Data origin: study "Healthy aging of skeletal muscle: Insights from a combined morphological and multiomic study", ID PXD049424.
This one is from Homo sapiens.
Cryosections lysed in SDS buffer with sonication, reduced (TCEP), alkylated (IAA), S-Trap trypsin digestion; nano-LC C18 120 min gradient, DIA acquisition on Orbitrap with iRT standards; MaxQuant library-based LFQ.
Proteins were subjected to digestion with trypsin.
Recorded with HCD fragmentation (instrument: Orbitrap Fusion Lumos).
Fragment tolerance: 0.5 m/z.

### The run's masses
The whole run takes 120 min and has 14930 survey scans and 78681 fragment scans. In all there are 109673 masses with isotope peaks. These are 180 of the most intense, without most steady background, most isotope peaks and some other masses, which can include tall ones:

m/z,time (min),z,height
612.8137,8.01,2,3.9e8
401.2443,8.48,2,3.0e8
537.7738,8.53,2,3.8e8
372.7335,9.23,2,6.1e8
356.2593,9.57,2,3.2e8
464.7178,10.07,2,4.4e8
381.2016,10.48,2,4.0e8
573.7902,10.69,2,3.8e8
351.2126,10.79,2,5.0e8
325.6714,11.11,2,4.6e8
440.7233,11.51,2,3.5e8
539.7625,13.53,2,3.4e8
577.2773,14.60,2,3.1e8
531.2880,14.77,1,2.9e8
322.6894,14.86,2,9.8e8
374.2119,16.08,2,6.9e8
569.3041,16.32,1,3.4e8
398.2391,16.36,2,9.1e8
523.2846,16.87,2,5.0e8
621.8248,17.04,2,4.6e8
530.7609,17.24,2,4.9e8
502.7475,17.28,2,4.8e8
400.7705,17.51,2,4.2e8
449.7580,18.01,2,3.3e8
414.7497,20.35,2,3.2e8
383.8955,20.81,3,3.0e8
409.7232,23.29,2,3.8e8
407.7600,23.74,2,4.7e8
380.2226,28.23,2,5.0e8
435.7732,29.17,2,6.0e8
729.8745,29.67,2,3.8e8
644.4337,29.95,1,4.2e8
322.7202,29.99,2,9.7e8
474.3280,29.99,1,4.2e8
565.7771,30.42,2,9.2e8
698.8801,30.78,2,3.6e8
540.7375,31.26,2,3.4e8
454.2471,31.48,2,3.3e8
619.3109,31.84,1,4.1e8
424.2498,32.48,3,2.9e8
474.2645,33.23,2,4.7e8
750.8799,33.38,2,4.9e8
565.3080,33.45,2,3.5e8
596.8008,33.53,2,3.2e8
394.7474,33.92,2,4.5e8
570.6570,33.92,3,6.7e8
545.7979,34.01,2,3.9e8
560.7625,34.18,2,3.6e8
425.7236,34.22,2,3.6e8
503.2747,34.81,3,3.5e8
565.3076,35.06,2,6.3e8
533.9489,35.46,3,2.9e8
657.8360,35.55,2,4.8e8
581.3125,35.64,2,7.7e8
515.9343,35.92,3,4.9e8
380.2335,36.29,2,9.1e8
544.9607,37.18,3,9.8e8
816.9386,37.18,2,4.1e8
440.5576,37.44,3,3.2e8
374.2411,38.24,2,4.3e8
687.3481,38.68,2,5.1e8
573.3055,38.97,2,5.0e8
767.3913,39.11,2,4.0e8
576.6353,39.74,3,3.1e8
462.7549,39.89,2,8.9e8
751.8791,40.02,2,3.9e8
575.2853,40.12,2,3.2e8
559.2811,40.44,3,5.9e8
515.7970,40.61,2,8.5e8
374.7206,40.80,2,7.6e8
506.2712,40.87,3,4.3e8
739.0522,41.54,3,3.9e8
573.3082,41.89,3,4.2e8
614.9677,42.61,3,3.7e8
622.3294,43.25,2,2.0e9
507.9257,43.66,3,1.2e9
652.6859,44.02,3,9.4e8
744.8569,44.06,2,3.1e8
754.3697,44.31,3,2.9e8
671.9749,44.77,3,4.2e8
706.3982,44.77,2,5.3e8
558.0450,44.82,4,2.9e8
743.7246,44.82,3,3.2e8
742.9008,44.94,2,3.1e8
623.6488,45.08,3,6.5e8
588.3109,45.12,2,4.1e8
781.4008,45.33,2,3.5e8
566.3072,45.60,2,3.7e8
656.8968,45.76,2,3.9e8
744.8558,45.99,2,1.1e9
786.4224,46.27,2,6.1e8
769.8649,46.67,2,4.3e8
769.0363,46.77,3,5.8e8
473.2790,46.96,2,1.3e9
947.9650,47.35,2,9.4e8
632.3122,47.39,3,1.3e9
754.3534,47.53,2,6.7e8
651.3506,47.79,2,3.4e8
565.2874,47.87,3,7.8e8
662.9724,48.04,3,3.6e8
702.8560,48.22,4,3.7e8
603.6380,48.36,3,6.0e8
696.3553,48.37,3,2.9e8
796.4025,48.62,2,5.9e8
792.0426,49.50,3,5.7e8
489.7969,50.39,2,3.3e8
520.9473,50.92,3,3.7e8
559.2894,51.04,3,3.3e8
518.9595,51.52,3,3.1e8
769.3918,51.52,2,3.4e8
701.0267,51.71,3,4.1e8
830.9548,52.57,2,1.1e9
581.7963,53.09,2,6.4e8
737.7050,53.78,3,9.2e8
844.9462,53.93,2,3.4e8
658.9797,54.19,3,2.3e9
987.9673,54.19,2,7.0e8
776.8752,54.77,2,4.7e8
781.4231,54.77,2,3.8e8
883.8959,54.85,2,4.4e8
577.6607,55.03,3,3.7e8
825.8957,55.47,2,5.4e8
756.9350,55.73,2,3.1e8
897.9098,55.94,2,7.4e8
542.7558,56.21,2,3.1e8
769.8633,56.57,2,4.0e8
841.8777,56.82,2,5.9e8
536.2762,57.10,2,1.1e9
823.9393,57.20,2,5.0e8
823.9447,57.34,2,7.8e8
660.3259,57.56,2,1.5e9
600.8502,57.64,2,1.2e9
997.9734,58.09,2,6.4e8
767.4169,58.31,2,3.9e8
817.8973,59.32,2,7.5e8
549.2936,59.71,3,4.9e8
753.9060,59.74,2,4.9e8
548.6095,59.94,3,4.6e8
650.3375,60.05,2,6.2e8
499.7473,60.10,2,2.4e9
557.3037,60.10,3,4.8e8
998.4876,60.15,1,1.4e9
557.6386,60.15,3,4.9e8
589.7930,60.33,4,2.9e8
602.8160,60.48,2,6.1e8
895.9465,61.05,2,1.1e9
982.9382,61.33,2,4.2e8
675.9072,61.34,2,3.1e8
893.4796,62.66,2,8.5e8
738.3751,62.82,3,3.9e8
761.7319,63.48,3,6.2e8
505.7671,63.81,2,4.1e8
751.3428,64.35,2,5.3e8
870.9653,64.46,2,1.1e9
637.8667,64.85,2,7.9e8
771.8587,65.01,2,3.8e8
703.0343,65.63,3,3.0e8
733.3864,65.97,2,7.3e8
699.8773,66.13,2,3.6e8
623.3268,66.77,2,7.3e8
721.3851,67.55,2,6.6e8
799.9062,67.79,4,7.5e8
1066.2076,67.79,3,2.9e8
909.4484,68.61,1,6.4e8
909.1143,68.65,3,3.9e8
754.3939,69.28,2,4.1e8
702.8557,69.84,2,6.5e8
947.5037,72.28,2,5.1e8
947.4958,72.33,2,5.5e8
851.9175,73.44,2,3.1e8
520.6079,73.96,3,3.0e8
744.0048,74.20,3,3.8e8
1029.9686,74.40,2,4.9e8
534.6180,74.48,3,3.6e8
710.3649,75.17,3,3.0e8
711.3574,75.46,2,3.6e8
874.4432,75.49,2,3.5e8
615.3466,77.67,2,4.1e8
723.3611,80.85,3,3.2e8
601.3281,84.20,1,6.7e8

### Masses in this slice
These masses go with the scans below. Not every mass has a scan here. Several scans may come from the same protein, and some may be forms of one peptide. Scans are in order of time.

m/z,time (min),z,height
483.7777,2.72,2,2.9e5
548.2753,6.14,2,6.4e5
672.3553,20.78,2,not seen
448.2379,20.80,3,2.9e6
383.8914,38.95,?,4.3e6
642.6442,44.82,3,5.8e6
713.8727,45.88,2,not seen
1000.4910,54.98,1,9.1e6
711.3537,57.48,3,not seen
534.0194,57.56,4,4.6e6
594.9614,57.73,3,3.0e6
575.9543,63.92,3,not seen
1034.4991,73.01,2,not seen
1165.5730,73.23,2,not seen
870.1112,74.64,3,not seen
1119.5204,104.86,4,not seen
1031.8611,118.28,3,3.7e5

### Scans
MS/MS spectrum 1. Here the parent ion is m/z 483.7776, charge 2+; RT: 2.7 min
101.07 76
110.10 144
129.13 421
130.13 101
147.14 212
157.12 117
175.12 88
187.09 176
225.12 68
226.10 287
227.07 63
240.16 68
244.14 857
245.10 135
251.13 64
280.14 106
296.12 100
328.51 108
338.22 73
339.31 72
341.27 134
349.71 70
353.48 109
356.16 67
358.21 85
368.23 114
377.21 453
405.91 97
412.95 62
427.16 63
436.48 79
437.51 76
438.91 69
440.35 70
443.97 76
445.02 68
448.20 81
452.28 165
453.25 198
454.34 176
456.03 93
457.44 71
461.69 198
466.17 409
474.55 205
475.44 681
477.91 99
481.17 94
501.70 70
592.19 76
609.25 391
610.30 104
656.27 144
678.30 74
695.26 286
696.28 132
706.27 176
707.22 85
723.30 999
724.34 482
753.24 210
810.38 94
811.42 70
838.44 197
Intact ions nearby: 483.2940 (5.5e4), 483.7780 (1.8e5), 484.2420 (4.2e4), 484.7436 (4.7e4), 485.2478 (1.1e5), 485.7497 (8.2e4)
Annotation: a1 129.13 | y1 147.14 | a2 or y2-H2O 226.10 | y2 244.14 | y3 358.21 | b3 368.23 | y7(2+) 405.91 | precursor-H2O(2+) 474.55 | b4 481.17 | b5-NH3 592.19 | b5 609.25 | b5 isotope 610.30 | b6-NH3 706.27 | b6-NH3 isotope 707.22 | b6 723.30 | b6 isotope 724.34 | y7 810.38
Best match: RPNIQNPK 0.99
Source protein: Voltage-dependent calcium channel subunit alpha-2/delta-1 (CACNA2D1, P54289)

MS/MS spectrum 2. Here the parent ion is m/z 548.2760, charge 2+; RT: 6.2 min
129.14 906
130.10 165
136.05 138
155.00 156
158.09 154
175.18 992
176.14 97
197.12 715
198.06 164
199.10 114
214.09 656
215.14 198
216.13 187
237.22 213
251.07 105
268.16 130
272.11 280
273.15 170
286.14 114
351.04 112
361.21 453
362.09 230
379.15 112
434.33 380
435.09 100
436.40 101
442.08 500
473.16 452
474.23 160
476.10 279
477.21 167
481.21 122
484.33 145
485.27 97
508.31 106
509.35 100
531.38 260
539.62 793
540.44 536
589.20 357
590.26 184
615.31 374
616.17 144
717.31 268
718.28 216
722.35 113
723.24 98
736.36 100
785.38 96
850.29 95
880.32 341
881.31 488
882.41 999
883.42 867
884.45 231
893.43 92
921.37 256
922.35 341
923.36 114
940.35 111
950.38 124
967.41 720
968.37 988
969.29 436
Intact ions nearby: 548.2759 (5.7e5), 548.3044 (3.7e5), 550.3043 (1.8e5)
Annotation: immonium Y 136.05 | y1-NH3 158.09 | y1 175.18 | b2 216.13 | y2-H2O 272.11 | y3 361.21 | b3 379.15 | y4 476.10 | y8(2+) 484.33 | y5 589.20 | y5 isotope 590.26 | y6 717.31 | y7 880.32 | a8 893.43 | b8 921.37 | y8-NH3 950.38 | y8 967.41
Best match: KSYQIDADR 0.99
Source protein: AMP deaminase 1 (AMPD1, P23109)

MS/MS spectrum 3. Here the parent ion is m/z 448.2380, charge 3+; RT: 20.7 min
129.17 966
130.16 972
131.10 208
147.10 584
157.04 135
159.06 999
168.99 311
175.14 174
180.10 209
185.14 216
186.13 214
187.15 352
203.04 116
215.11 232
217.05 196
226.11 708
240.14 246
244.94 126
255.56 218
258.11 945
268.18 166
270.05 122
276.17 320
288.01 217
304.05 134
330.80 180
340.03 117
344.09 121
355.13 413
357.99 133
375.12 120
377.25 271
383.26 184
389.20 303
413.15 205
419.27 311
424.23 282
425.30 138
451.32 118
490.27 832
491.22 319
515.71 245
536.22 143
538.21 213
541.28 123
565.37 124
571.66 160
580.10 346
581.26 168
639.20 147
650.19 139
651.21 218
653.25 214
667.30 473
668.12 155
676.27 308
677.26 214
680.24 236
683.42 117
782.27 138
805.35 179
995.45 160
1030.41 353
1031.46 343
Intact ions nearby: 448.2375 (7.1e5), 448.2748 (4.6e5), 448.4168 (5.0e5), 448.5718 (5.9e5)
Annotation: y1 147.10 | a2 or b3(2+) 157.04 | immonium W 159.06 | b2 185.14 | y2-H2O 258.11 | y2 276.17 | y3 389.20 | y10(3+) 419.27 | y4 490.27 | y4 isotope 491.22 | y8(2+) 515.71 | b5 538.21 | y9(2+) 580.10 | b6 667.30 | b6 isotope 668.12 | y5 676.27 | y6 805.35 | y8 1030.41
Best match: SPKPQEWTLEK 0.99
Source protein: AMP deaminase 1 (AMPD1, P23109)

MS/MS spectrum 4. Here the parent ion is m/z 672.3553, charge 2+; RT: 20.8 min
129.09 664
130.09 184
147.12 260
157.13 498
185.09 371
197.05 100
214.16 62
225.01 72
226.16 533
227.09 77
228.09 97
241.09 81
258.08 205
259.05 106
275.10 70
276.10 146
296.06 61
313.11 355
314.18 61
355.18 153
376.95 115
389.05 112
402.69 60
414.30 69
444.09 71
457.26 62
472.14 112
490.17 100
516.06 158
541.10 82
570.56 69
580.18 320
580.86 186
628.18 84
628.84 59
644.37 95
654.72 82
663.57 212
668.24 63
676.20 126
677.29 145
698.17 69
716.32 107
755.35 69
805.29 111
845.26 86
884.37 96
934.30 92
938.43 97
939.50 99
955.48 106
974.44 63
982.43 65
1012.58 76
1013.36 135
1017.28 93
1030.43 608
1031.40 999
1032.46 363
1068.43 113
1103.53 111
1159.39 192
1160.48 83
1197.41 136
Compared with scan 3, this peptide measures about 1.00 Da heavier. The peaks in common include scan 3's b2, y1, y2, y3, y4, y5, y6 and y9(2+).
Annotation: y1-H2O 129.09 | y1 147.12 | a2 157.13 | b2 185.09 | y2-H2O 258.08 | y2 276.10 | b3-NH3 296.06 | b3 313.11 | y3 389.05 | y4-H2O 472.14 | y4 490.17 | y9(2+) 580.18 | y10(2+) 628.84 | precursor-H2O(2+) 663.57 | b6 668.24 | y5 676.20 | y6 805.29 | y7 934.30 | b8-NH3 938.43 | b8 955.48 | y8-H2O 1013.36 | y8 1031.40 | y8 isotope 1032.46 | b9 1068.43 | y9 1159.39 | y9 isotope 1160.48 | b10 1197.41
Best match: SPKPQ[+0.9840]EWTLEK 0.75 or SPKPQEWTLEK picked at isotope +1 0.15
A deamidated peptide is hard to tell from a heavier isotope of the unmodified one.
Source protein: AMP deaminase 1 (AMPD1, P23109)

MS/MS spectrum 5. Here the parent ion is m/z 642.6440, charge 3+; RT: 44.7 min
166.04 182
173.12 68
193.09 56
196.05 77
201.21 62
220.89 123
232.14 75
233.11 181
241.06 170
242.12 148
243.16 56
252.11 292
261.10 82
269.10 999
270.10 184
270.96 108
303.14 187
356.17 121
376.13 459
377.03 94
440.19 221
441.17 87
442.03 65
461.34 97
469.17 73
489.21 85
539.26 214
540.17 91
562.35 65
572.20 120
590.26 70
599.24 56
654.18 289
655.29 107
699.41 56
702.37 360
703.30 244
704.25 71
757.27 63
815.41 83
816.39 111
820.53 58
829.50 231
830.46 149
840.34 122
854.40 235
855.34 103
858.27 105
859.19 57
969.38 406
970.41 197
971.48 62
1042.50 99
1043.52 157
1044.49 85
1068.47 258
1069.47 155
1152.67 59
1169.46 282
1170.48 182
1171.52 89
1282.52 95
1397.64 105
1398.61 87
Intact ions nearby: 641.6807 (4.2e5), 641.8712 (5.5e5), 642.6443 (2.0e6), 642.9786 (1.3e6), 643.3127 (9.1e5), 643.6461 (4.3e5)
Annotation: y2 232.14 | a2 241.06 | b2 269.10 | y3 303.14 | y4 440.19 | y4 isotope 441.17 | y5 539.26 | y5 isotope 540.17 | y16(3+) 599.24 | y6 654.18 | y6 isotope 655.29 | y13(2+) 699.41 | b6 757.27 | y15-H2O(2+) 820.53 | y15(2+) 829.50 | b7-H2O 840.34 | y8 854.40 | y8 isotope 855.34 | b7 858.27 | b7 isotope 859.19 | y9 969.38 | y9 isotope 970.41 | y10 1068.47 | y10 isotope 1069.47 | y11 1169.46 | y11 isotope 1170.48 | y12 1282.52 | y13 1397.64 | y13 isotope 1398.61
Best match: MHPYDLTVDSLDVHAGR 0.99
Source protein: AMP deaminase 1 (AMPD1, P23109)

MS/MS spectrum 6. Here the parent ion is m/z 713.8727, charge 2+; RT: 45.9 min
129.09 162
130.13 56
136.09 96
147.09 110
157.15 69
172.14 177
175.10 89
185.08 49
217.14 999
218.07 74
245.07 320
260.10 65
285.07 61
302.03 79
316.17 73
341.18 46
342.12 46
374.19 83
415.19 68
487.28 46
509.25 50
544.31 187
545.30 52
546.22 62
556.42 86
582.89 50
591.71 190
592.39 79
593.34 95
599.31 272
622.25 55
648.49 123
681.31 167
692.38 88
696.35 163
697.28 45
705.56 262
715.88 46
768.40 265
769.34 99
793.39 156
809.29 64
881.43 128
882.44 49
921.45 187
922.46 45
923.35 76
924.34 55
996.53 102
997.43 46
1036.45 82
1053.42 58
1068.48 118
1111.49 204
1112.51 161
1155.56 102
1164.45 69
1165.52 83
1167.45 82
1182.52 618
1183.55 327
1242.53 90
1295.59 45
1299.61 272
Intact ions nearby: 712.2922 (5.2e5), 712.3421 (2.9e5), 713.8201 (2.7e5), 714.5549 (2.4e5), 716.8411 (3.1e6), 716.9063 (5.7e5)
Annotation: y1-H2O 129.09 | y1 147.09 | a2 217.14 | b2 245.07 | y2 260.10 | b3 316.17 | y6(2+) 341.18 | y3 374.19 | y4 487.28 | y5 544.31 | y5 isotope 545.30 | b5 546.22 | y10(2+) 556.42 | y11-H2O(2+) 582.89 | y11(2+) 591.71 | y12(2+) 648.49 | y6 681.31 | y7 768.40 | y7 isotope 769.34 | y8 881.43 | y8 isotope 882.44 | b9-NH3 923.35 | b9-NH3 isotope 924.34 | y9 996.53 | y9 isotope 997.43 | b10 1053.42 | y10 1111.49 | y10 isotope 1112.51 | y11-H2O 1164.45 | y11-NH3 1165.52 | b11 1167.45 | y11 1182.52 | y11 isotope 1183.55 | y12 1295.59
Best match: MIADDISHGLNLK 0.99
Source protein: AMP deaminase 1 (AMPD1, P23109)

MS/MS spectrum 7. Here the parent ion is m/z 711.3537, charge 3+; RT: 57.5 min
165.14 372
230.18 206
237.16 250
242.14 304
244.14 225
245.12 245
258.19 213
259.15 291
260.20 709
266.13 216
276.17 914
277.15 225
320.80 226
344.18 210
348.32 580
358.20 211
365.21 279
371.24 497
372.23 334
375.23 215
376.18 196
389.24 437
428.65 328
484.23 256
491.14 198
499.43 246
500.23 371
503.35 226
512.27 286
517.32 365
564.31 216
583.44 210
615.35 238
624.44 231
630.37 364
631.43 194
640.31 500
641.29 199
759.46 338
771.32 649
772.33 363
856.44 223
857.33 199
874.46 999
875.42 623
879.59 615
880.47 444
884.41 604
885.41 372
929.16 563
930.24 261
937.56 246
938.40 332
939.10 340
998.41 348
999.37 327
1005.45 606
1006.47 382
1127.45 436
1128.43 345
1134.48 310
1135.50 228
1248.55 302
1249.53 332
Annotation: y2-H2O 242.14 | b2-H2O 258.19 | y4(2+) or b2-NH3 259.15 | y2 260.20 | b2 276.17 | b5(2+) 320.80 | b3-NH3 358.20 | b3 375.23 | y3 389.24 | a4 484.23 | b8(2+) or y4-NH3 500.23 | y8(2+) 503.35 | b4 512.27 | y4 517.32 | b9(2+) 564.31 | y5 630.37 | y5 isotope 631.43 | b5 640.31 | b5 isotope 641.29 | y6 759.46 | b6 771.32 | b6 isotope 772.33 | y7-H2O or a7 856.44 | y7 874.46 | y7 isotope 875.42 | y14(2+) 879.59 | b7 884.41 | b7 isotope 885.41 | y15(2+) 929.16 | b8 998.41 | y8 1005.45 | y8 isotope 1006.47 | b9 1127.45 | b9 isotope 1128.43 | y9 1134.48 | y9 isotope 1135.50 | y10 1248.55
Best match: FQVHQMLNEMDELKELK 0.99
Source protein: AMP deaminase 1 (AMPD1, P23109)

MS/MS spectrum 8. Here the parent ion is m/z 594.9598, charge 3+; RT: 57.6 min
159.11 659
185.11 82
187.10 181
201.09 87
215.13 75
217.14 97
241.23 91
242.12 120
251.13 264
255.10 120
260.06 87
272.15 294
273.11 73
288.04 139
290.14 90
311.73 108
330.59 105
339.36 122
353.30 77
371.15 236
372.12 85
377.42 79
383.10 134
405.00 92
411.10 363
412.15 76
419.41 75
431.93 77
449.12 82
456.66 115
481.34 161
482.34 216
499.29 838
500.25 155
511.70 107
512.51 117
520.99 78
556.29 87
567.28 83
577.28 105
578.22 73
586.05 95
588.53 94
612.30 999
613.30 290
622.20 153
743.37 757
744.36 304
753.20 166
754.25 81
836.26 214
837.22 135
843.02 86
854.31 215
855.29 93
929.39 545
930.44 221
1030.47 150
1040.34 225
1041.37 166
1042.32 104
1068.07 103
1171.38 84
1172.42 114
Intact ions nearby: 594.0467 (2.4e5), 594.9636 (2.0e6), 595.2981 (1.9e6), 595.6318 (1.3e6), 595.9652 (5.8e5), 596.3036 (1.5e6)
Annotation: immonium W 159.11 | b2 251.13 | y2-NH3 or b4(2+) 255.10 | y2 272.15 | b5(2+) 311.73 | y3-H2O 353.30 | y3 371.15 | y3 isotope 372.12 | b6(2+) 377.42 | a3 383.10 | b3 411.10 | b3 isotope 412.15 | y4 499.29 | y4 isotope 500.25 | b8-H2O(2+) 511.70 | b8(2+) 520.99 | b9-H2O(2+) 577.28 | b9(2+) 586.05 | y5 612.30 | y5 isotope 613.30 | b5 622.20 | y6 743.37 | y6 isotope 744.36 | b6 753.20 | b6 isotope 754.25 | b7-H2O 836.26 | b7-H2O isotope 837.22 | b7 854.31 | b7 isotope 855.29 | y7 929.39 | y7 isotope 930.44 | y8 1030.47 | b8 1040.34 | b8 isotope 1041.37 | b9 1171.38
Best match: IHC[+57.0215]PNMTWMIQVPR 0.99
Source protein: AMP deaminase 1 (AMPD1, P23109)

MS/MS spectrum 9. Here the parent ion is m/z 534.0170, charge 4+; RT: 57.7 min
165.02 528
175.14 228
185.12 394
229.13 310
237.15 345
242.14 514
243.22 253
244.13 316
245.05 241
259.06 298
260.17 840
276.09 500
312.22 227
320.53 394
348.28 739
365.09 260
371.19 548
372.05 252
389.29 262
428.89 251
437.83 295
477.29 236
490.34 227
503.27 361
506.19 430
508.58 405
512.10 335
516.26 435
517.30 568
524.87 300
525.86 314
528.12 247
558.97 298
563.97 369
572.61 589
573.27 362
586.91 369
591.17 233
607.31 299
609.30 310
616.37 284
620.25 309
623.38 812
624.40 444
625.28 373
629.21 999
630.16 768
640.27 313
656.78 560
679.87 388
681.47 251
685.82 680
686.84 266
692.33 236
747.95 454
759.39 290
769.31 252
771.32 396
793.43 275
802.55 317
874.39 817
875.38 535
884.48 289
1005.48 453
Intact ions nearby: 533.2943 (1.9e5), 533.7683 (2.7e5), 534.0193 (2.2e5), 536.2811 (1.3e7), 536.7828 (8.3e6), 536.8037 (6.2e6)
Annotation: y2-H2O 242.14 | b2-NH3 or y4(2+) 259.06 | y2 260.17 | b2 276.09 | y3 389.29 | y7(2+) 437.83 | y8(2+) 503.27 | y4 517.30 | y9-H2O(2+) 558.97 | y14(3+) 586.91 | b5 640.27 | y11(2+) 681.47 | y6 759.39 | b6 771.32 | y7 874.39 | y7 isotope 875.38 | b7 884.48 | y8 1005.48
Best match: FQVHQMLNEMDELKELK picked at isotope +1 0.80 or FQVHQMLN[+0.9840]EMDELKELK 0.10
A deamidated peptide is hard to tell from a heavier isotope of the unmodified one.
Source protein: AMP deaminase 1 (AMPD1, P23109)

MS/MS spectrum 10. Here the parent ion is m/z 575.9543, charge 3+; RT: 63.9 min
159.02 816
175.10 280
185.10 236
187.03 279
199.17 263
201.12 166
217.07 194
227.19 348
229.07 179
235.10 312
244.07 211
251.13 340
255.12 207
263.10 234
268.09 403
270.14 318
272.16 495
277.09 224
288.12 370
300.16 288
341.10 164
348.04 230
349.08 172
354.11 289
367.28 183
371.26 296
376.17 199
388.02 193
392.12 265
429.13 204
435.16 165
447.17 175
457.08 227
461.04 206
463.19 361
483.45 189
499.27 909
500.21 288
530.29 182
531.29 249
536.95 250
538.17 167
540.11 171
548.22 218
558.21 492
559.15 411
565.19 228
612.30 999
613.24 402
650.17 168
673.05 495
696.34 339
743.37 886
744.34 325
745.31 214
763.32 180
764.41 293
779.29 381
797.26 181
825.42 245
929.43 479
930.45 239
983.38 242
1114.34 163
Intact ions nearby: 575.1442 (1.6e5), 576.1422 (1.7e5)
Against scan 8, this peptide measures about 57.02 Da lighter. The peaks in common include that scan's b2, y2, y3, y4, y5, y6 and y7. Shifted by that mass: scan 8's b3 to 354.11, b5 to 565.19, b6 to 696.34, b7 to 797.26, b8 to 983.38.
Annotation: immonium W 159.02 | y1 175.10 | b2 251.13 | y2-NH3 255.12 | y2 272.16 | b3 354.11 | y3 371.26 | y4 499.27 | y4 isotope 500.21 | b5-NH3 548.22 | b9(2+) 558.21 | b5 565.19 | y5 612.30 | y5 isotope 613.24 | b6 696.34 | y6 743.37 | y6 isotope 744.34 | b7 797.26 | y7 929.43 | y7 isotope 930.45 | b8 983.38 | b9 1114.34
Best match: IHCPNMTWMIQVPR 0.99
Source protein: AMP deaminase 1 (AMPD1, P23109)

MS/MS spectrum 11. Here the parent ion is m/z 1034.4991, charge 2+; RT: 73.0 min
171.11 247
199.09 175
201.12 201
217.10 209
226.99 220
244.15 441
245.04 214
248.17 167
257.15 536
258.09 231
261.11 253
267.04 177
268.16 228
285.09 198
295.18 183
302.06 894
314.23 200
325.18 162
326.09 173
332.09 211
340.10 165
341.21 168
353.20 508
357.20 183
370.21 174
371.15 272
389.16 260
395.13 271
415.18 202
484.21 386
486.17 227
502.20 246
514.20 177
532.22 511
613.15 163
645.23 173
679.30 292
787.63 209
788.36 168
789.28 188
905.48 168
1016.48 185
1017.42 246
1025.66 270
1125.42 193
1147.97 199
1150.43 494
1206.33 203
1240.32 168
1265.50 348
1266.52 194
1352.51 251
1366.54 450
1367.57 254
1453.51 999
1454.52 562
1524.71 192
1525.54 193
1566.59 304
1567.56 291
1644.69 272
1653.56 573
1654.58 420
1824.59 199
Annotation: b2 171.11 | y2 248.17 | b3-NH3 285.09 | b3 302.06 | y3 395.13 | b4 415.18 | b5-H2O 484.21 | b5 502.20 | y4-H2O 514.20 | y4 532.22 | y5 679.30 | y6-H2O 789.28 | y8-H2O 1017.42 | precursor-H2O(2+) 1025.66 | y9 1150.43 | y10 1265.50 | y10 isotope 1266.52 | y11 1366.54 | y11 isotope 1367.57 | y12 1453.51 | y12 isotope 1454.52 | y13 1566.59 | y13 isotope 1567.56 | y14 1653.56 | y14 isotope 1654.58
Best match: GLMISLSTDDPMQFHFTK 0.99
Source protein: AMP deaminase 1 (AMPD1, P23109)

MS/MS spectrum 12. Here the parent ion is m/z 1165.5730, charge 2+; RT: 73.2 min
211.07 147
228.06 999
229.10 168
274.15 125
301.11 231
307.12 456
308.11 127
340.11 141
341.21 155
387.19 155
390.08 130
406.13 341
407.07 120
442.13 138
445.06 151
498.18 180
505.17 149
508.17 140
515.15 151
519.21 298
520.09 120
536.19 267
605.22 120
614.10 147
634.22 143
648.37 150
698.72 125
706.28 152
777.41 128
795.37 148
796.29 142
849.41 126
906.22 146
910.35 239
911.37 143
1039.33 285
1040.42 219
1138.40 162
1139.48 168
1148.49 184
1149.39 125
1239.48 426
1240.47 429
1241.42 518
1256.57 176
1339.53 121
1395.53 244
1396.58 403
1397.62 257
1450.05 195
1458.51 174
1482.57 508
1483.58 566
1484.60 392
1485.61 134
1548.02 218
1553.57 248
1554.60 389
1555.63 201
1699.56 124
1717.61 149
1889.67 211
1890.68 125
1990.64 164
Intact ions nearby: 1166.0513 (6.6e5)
Annotation: b2-NH3 211.07 | b2 228.06 | y2 307.12 | b3 341.21 | y3 406.13 | y3 isotope 407.07 | b4 442.13 | y4 519.21 | y4 isotope 520.09 | b6 614.10 | y5 648.37 | y12(2+) 698.72 | b7 or y14(2+) 777.41 | y6 795.37 | y7 910.35 | y7 isotope 911.37 | y8 1039.33 | y8 isotope 1040.42 | y9 1138.40 | y10 1239.48 | y12 1395.53 | y13 1482.57 | y13 isotope 1483.58 | y14 1553.57
Best match: VQITGDYASGVTVEDFEIVC[+57.0215]K 0.90
Source protein: AMP deaminase 1 (AMPD1, P23109)

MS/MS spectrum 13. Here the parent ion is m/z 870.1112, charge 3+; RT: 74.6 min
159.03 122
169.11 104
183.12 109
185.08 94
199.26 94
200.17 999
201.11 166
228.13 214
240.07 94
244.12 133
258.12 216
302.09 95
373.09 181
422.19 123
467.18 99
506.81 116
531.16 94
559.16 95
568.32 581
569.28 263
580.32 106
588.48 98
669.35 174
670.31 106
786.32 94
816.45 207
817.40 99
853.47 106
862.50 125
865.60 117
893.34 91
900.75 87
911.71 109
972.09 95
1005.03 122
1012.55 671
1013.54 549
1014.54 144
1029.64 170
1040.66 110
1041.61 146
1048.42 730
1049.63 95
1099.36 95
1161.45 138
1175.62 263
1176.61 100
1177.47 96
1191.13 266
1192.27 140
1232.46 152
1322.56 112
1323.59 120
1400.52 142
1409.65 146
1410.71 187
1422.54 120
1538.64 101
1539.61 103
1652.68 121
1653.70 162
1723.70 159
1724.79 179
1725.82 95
Annotation: immonium W 159.03 | a2 200.17 | b2 228.13 | y2-NH3 258.12 | y9(2+) 506.81 | y5 568.32 | y5 isotope 569.28 | y10(2+) 588.48 | y6 669.35 | b7 786.32 | y7 816.45 | y7 isotope 817.40 | y15-H2O(2+) 853.47 | y15(2+) 862.50 | y17(2+) 1005.03 | y9 1012.55 | y9 isotope 1013.54 | y18(2+) 1040.66 | y10 1175.62 | y10 isotope 1176.61 | y21(2+) 1191.13 | y11 1322.56 | y12 1409.65 | y13 1538.64 | y13 isotope 1539.61 | y14 1652.68 | y15 1723.70 | y15 isotope 1724.79
Best match: NIDGEAWVANESFYPVFTPPVKK 0.99
Source protein: AMP deaminase 1 (AMPD1, P23109)

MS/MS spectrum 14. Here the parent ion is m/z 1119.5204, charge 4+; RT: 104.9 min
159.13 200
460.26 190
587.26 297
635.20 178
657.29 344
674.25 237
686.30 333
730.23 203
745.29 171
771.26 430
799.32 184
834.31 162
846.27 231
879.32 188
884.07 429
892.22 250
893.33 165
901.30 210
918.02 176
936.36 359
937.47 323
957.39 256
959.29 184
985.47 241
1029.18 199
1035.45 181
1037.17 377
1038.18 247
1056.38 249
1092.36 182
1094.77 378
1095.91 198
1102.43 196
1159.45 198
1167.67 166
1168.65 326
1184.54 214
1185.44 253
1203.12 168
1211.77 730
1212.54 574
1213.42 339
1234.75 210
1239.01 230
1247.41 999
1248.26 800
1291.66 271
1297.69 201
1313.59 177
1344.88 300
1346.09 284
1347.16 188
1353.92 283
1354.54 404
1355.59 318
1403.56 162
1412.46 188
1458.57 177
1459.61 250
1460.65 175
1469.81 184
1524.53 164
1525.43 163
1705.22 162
Annotation: y5 587.26 | b6 635.20 | y6 686.30 | b7-H2O or y12(2+) 730.23 | y7 799.32 | y15(2+) 901.30 | y8 936.36 | y19(2+) 1094.77 | y20-NH3(2+) or y20-H2O(2+) 1159.45 | y21(2+) 1211.77 | y10 1212.54 | y10 isotope 1213.42 | y22(2+) 1247.41 | y24(2+) 1353.92 | y11-H2O 1354.54 | y11-H2O isotope 1355.59 | y25(2+) 1403.56 | y12 1459.61 | y12 isotope 1460.65
Best match: TSVSEMLETLSDDDFVNVASFNSNAQDVSC[+57.0215]FQ[+0.9840]HLVQANVR 0.50 or TSVSEMLETLSDDDFVNVASFN[+0.9840]SNAQDVSC[+57.0215]FQHLVQANVR 0.10 or TSVSEMLETLSDDDFVNVASFNSNAQ[+0.9840]DVSC[+57.0215]FQHLVQANVR 0.05 or TSVSEMLETLSDDDFVNVASFNSNAQDVSC[+57.0215]FQHLVQANVR picked at isotope +1 0.05 or something unlisted 0.30
Source protein: Voltage-dependent calcium channel subunit alpha-2/delta-1 (CACNA2D1, P54289), if the peptide is right

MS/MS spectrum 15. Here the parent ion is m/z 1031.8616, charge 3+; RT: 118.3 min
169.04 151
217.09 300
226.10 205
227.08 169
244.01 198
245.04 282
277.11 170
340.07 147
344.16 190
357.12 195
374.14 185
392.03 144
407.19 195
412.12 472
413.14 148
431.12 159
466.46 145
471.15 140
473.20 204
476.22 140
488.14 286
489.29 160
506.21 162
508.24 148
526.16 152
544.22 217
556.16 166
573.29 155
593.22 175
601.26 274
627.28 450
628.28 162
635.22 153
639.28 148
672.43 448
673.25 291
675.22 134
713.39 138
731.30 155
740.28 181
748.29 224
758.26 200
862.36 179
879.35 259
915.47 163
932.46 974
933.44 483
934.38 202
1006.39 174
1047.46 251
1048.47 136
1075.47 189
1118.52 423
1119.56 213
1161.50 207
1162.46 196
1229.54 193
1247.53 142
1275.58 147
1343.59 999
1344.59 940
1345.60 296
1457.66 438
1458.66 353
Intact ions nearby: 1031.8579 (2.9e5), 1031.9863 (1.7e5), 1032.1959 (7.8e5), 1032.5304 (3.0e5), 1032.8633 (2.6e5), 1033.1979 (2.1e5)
Annotation: a2 217.09 | b2 245.04 | b3 374.14 | y3 407.19 | b4-NH3 471.15 | b4 488.14 | y4 506.21 | y5 593.22 | b5 601.26 | y12(2+) 672.43 | b6-NH3 731.30 | b6 748.29 | b7 879.35 | y8-NH3 or b16-H2O(2+) 915.47 | y8 932.46 | y8 isotope 933.44 | y9 1047.46 | y9 isotope 1048.47 | b9 1075.47 | y10 1118.52 | y10 isotope 1119.56 | y11-NH3 1229.54 | y22(2+) 1247.53 | y12 1343.59 | y12 isotope 1344.59 | y13 1457.66 | y13 isotope 1458.66
Best match: MLENIFMPVFEATINPQADPELSVFLK 0.99
Source protein: AMP deaminase 1 (AMPD1, P23109)

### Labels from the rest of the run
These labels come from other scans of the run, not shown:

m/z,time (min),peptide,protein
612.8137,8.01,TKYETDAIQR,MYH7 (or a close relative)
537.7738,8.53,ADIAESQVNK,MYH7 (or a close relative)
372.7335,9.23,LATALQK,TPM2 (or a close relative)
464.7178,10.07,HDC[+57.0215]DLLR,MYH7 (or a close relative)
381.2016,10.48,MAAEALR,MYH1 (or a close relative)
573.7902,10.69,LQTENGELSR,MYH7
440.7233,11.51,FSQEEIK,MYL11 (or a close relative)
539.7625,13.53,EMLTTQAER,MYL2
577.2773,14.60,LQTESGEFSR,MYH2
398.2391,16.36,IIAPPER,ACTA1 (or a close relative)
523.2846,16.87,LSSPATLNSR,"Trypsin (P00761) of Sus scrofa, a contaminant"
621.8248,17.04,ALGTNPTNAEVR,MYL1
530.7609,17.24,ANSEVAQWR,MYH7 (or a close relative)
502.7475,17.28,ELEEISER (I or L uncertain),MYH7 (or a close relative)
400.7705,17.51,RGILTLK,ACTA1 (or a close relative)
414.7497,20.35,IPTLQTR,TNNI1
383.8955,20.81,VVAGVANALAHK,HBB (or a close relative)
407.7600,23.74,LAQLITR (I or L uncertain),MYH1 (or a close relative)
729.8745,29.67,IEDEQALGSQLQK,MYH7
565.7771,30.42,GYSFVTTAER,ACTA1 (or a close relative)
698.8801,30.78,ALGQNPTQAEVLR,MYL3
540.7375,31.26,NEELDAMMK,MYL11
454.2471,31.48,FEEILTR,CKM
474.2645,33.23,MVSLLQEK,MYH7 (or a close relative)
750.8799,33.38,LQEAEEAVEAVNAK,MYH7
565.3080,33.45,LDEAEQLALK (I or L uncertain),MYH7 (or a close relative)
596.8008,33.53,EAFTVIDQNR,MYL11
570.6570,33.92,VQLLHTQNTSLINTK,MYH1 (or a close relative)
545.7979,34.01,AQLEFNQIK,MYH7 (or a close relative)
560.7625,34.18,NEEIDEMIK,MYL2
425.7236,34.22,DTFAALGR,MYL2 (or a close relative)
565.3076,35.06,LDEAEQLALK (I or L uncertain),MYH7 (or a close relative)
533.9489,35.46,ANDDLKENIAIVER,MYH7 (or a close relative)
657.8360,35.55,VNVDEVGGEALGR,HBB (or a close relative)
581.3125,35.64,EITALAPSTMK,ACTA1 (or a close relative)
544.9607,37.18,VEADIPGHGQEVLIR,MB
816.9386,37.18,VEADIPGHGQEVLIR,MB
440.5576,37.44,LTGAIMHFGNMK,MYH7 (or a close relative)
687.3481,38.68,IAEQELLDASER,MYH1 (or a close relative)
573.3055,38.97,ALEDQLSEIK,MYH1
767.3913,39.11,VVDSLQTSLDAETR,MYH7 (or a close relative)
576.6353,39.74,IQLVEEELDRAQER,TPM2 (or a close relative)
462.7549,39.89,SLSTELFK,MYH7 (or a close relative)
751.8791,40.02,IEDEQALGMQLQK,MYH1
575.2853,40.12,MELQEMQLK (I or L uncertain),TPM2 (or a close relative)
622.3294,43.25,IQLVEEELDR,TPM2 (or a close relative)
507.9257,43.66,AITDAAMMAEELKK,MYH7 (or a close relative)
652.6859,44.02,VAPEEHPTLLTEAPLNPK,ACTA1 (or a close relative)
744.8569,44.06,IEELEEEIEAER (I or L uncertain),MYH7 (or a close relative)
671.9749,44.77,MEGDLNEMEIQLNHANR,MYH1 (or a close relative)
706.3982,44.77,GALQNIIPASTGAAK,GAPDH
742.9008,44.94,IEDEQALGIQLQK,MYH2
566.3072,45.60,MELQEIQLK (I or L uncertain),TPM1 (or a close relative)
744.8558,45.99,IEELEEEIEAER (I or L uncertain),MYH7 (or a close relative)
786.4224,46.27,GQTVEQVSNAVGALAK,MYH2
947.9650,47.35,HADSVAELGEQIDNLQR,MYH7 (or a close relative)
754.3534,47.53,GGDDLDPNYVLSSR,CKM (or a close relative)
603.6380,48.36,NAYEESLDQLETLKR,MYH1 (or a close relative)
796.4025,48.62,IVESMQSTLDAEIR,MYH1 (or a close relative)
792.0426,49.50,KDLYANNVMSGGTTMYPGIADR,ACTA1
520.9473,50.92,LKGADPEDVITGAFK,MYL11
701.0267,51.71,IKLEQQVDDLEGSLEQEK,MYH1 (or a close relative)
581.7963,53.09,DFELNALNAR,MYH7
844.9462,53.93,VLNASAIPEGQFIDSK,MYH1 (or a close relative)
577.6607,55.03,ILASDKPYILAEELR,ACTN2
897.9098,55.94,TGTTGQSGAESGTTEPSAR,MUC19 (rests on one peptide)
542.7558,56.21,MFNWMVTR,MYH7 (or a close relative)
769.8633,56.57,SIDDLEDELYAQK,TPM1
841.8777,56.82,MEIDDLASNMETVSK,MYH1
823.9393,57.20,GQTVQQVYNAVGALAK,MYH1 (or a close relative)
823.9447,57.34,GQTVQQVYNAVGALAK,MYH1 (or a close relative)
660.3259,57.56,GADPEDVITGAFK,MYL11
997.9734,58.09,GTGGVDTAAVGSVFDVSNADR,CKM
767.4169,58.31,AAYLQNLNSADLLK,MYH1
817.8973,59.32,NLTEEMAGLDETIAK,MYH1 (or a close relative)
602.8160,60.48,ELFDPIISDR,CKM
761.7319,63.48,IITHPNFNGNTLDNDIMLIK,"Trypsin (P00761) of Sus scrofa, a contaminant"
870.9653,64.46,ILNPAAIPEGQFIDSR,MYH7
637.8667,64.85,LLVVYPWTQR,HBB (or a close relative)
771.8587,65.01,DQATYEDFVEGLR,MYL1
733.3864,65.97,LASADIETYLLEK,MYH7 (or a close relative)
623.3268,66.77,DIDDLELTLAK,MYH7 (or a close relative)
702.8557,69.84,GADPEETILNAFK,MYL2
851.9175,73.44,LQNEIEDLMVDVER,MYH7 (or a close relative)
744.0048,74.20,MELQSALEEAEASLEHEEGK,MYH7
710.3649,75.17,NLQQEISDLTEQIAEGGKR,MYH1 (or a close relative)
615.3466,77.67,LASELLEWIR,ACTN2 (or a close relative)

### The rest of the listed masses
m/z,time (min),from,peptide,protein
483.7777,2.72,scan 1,RPNIQNPK,CACNA2D1
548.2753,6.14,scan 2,KSYQIDADR,AMPD1
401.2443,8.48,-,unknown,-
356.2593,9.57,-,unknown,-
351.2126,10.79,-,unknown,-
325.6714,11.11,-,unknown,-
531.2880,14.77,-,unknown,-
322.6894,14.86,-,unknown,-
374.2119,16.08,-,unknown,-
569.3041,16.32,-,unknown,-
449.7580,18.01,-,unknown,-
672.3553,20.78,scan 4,SPKPQ[+0.9840]EWTLEK (uncertain),AMPD1
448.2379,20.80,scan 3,SPKPQEWTLEK,AMPD1
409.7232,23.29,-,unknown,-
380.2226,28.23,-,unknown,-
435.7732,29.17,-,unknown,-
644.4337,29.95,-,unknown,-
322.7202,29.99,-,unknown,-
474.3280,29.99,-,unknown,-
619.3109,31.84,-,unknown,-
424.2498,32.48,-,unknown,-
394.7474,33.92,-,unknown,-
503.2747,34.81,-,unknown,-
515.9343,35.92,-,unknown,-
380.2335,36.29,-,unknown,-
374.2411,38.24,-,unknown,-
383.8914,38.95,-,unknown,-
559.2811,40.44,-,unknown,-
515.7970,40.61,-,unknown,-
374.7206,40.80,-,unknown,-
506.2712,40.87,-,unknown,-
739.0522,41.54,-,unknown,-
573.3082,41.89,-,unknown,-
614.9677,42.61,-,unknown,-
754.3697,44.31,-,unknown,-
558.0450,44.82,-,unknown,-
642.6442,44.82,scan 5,MHPYDLTVDSLDVHAGR,AMPD1
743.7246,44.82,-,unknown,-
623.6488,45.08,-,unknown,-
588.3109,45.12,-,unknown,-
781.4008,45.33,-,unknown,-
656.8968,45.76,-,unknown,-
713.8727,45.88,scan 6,MIADDISHGLNLK,AMPD1
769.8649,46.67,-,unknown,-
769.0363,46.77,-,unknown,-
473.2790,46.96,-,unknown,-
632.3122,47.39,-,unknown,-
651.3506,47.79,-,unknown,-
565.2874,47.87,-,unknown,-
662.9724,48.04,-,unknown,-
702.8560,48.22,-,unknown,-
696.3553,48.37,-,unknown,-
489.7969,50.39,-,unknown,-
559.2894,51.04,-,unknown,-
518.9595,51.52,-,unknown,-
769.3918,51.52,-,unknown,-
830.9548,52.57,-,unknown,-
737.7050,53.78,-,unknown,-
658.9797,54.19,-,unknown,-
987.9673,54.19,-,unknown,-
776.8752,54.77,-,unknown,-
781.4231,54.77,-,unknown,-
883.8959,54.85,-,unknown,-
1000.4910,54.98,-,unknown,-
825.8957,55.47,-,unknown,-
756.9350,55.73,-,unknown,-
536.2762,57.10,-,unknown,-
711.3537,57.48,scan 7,FQVHQMLNEMDELKELK,AMPD1
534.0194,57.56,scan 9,FQVHQMLNEMDELKELK picked at isotope +1 (uncertain),AMPD1
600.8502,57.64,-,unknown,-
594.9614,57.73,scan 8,IHC[+57.0215]PNMTWMIQVPR,AMPD1
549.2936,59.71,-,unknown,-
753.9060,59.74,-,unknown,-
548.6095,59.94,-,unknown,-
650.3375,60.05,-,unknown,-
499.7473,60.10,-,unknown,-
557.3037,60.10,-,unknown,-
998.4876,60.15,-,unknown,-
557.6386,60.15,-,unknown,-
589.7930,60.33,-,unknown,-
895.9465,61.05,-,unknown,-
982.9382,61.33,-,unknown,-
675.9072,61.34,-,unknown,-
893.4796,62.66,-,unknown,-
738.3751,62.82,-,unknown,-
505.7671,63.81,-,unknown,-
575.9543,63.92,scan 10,IHCPNMTWMIQVPR,AMPD1
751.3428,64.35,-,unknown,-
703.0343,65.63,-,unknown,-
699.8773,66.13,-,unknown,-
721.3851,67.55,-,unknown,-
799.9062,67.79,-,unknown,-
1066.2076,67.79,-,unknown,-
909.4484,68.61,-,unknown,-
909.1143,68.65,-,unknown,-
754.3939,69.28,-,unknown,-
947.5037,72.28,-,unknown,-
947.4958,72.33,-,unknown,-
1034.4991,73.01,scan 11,GLMISLSTDDPMQFHFTK,AMPD1
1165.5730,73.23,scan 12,VQITGDYASGVTVEDFEIVC[+57.0215]K,AMPD1
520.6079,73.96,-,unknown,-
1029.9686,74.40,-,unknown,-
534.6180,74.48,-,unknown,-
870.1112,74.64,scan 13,NIDGEAWVANESFYPVFTPPVKK,AMPD1
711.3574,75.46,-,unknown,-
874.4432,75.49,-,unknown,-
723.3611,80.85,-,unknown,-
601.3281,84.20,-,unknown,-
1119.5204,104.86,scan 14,TSVSEMLETLSDDDFVNVASFNSNAQDVSC[+57.0215]FQ[+0.9840]HLVQANVR (uncertain),"CACNA2D1, if the peptide is right"
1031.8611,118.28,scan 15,MLENIFMPVFEATINPQADPELSVFLK,AMPD1

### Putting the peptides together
- Scans 2, 3, 4, 5, 6, 7, 8, 9, 10, 11, 12, 13 and 15: 10 peptides of AMP deaminase 1 (AMPD1, P23109). These scans cover residues 118-138, 168-190, 271-287, 321-329, 350-366, 448-461, 478-504, 527-537, 587-599 and 641-658 of its 747 residues.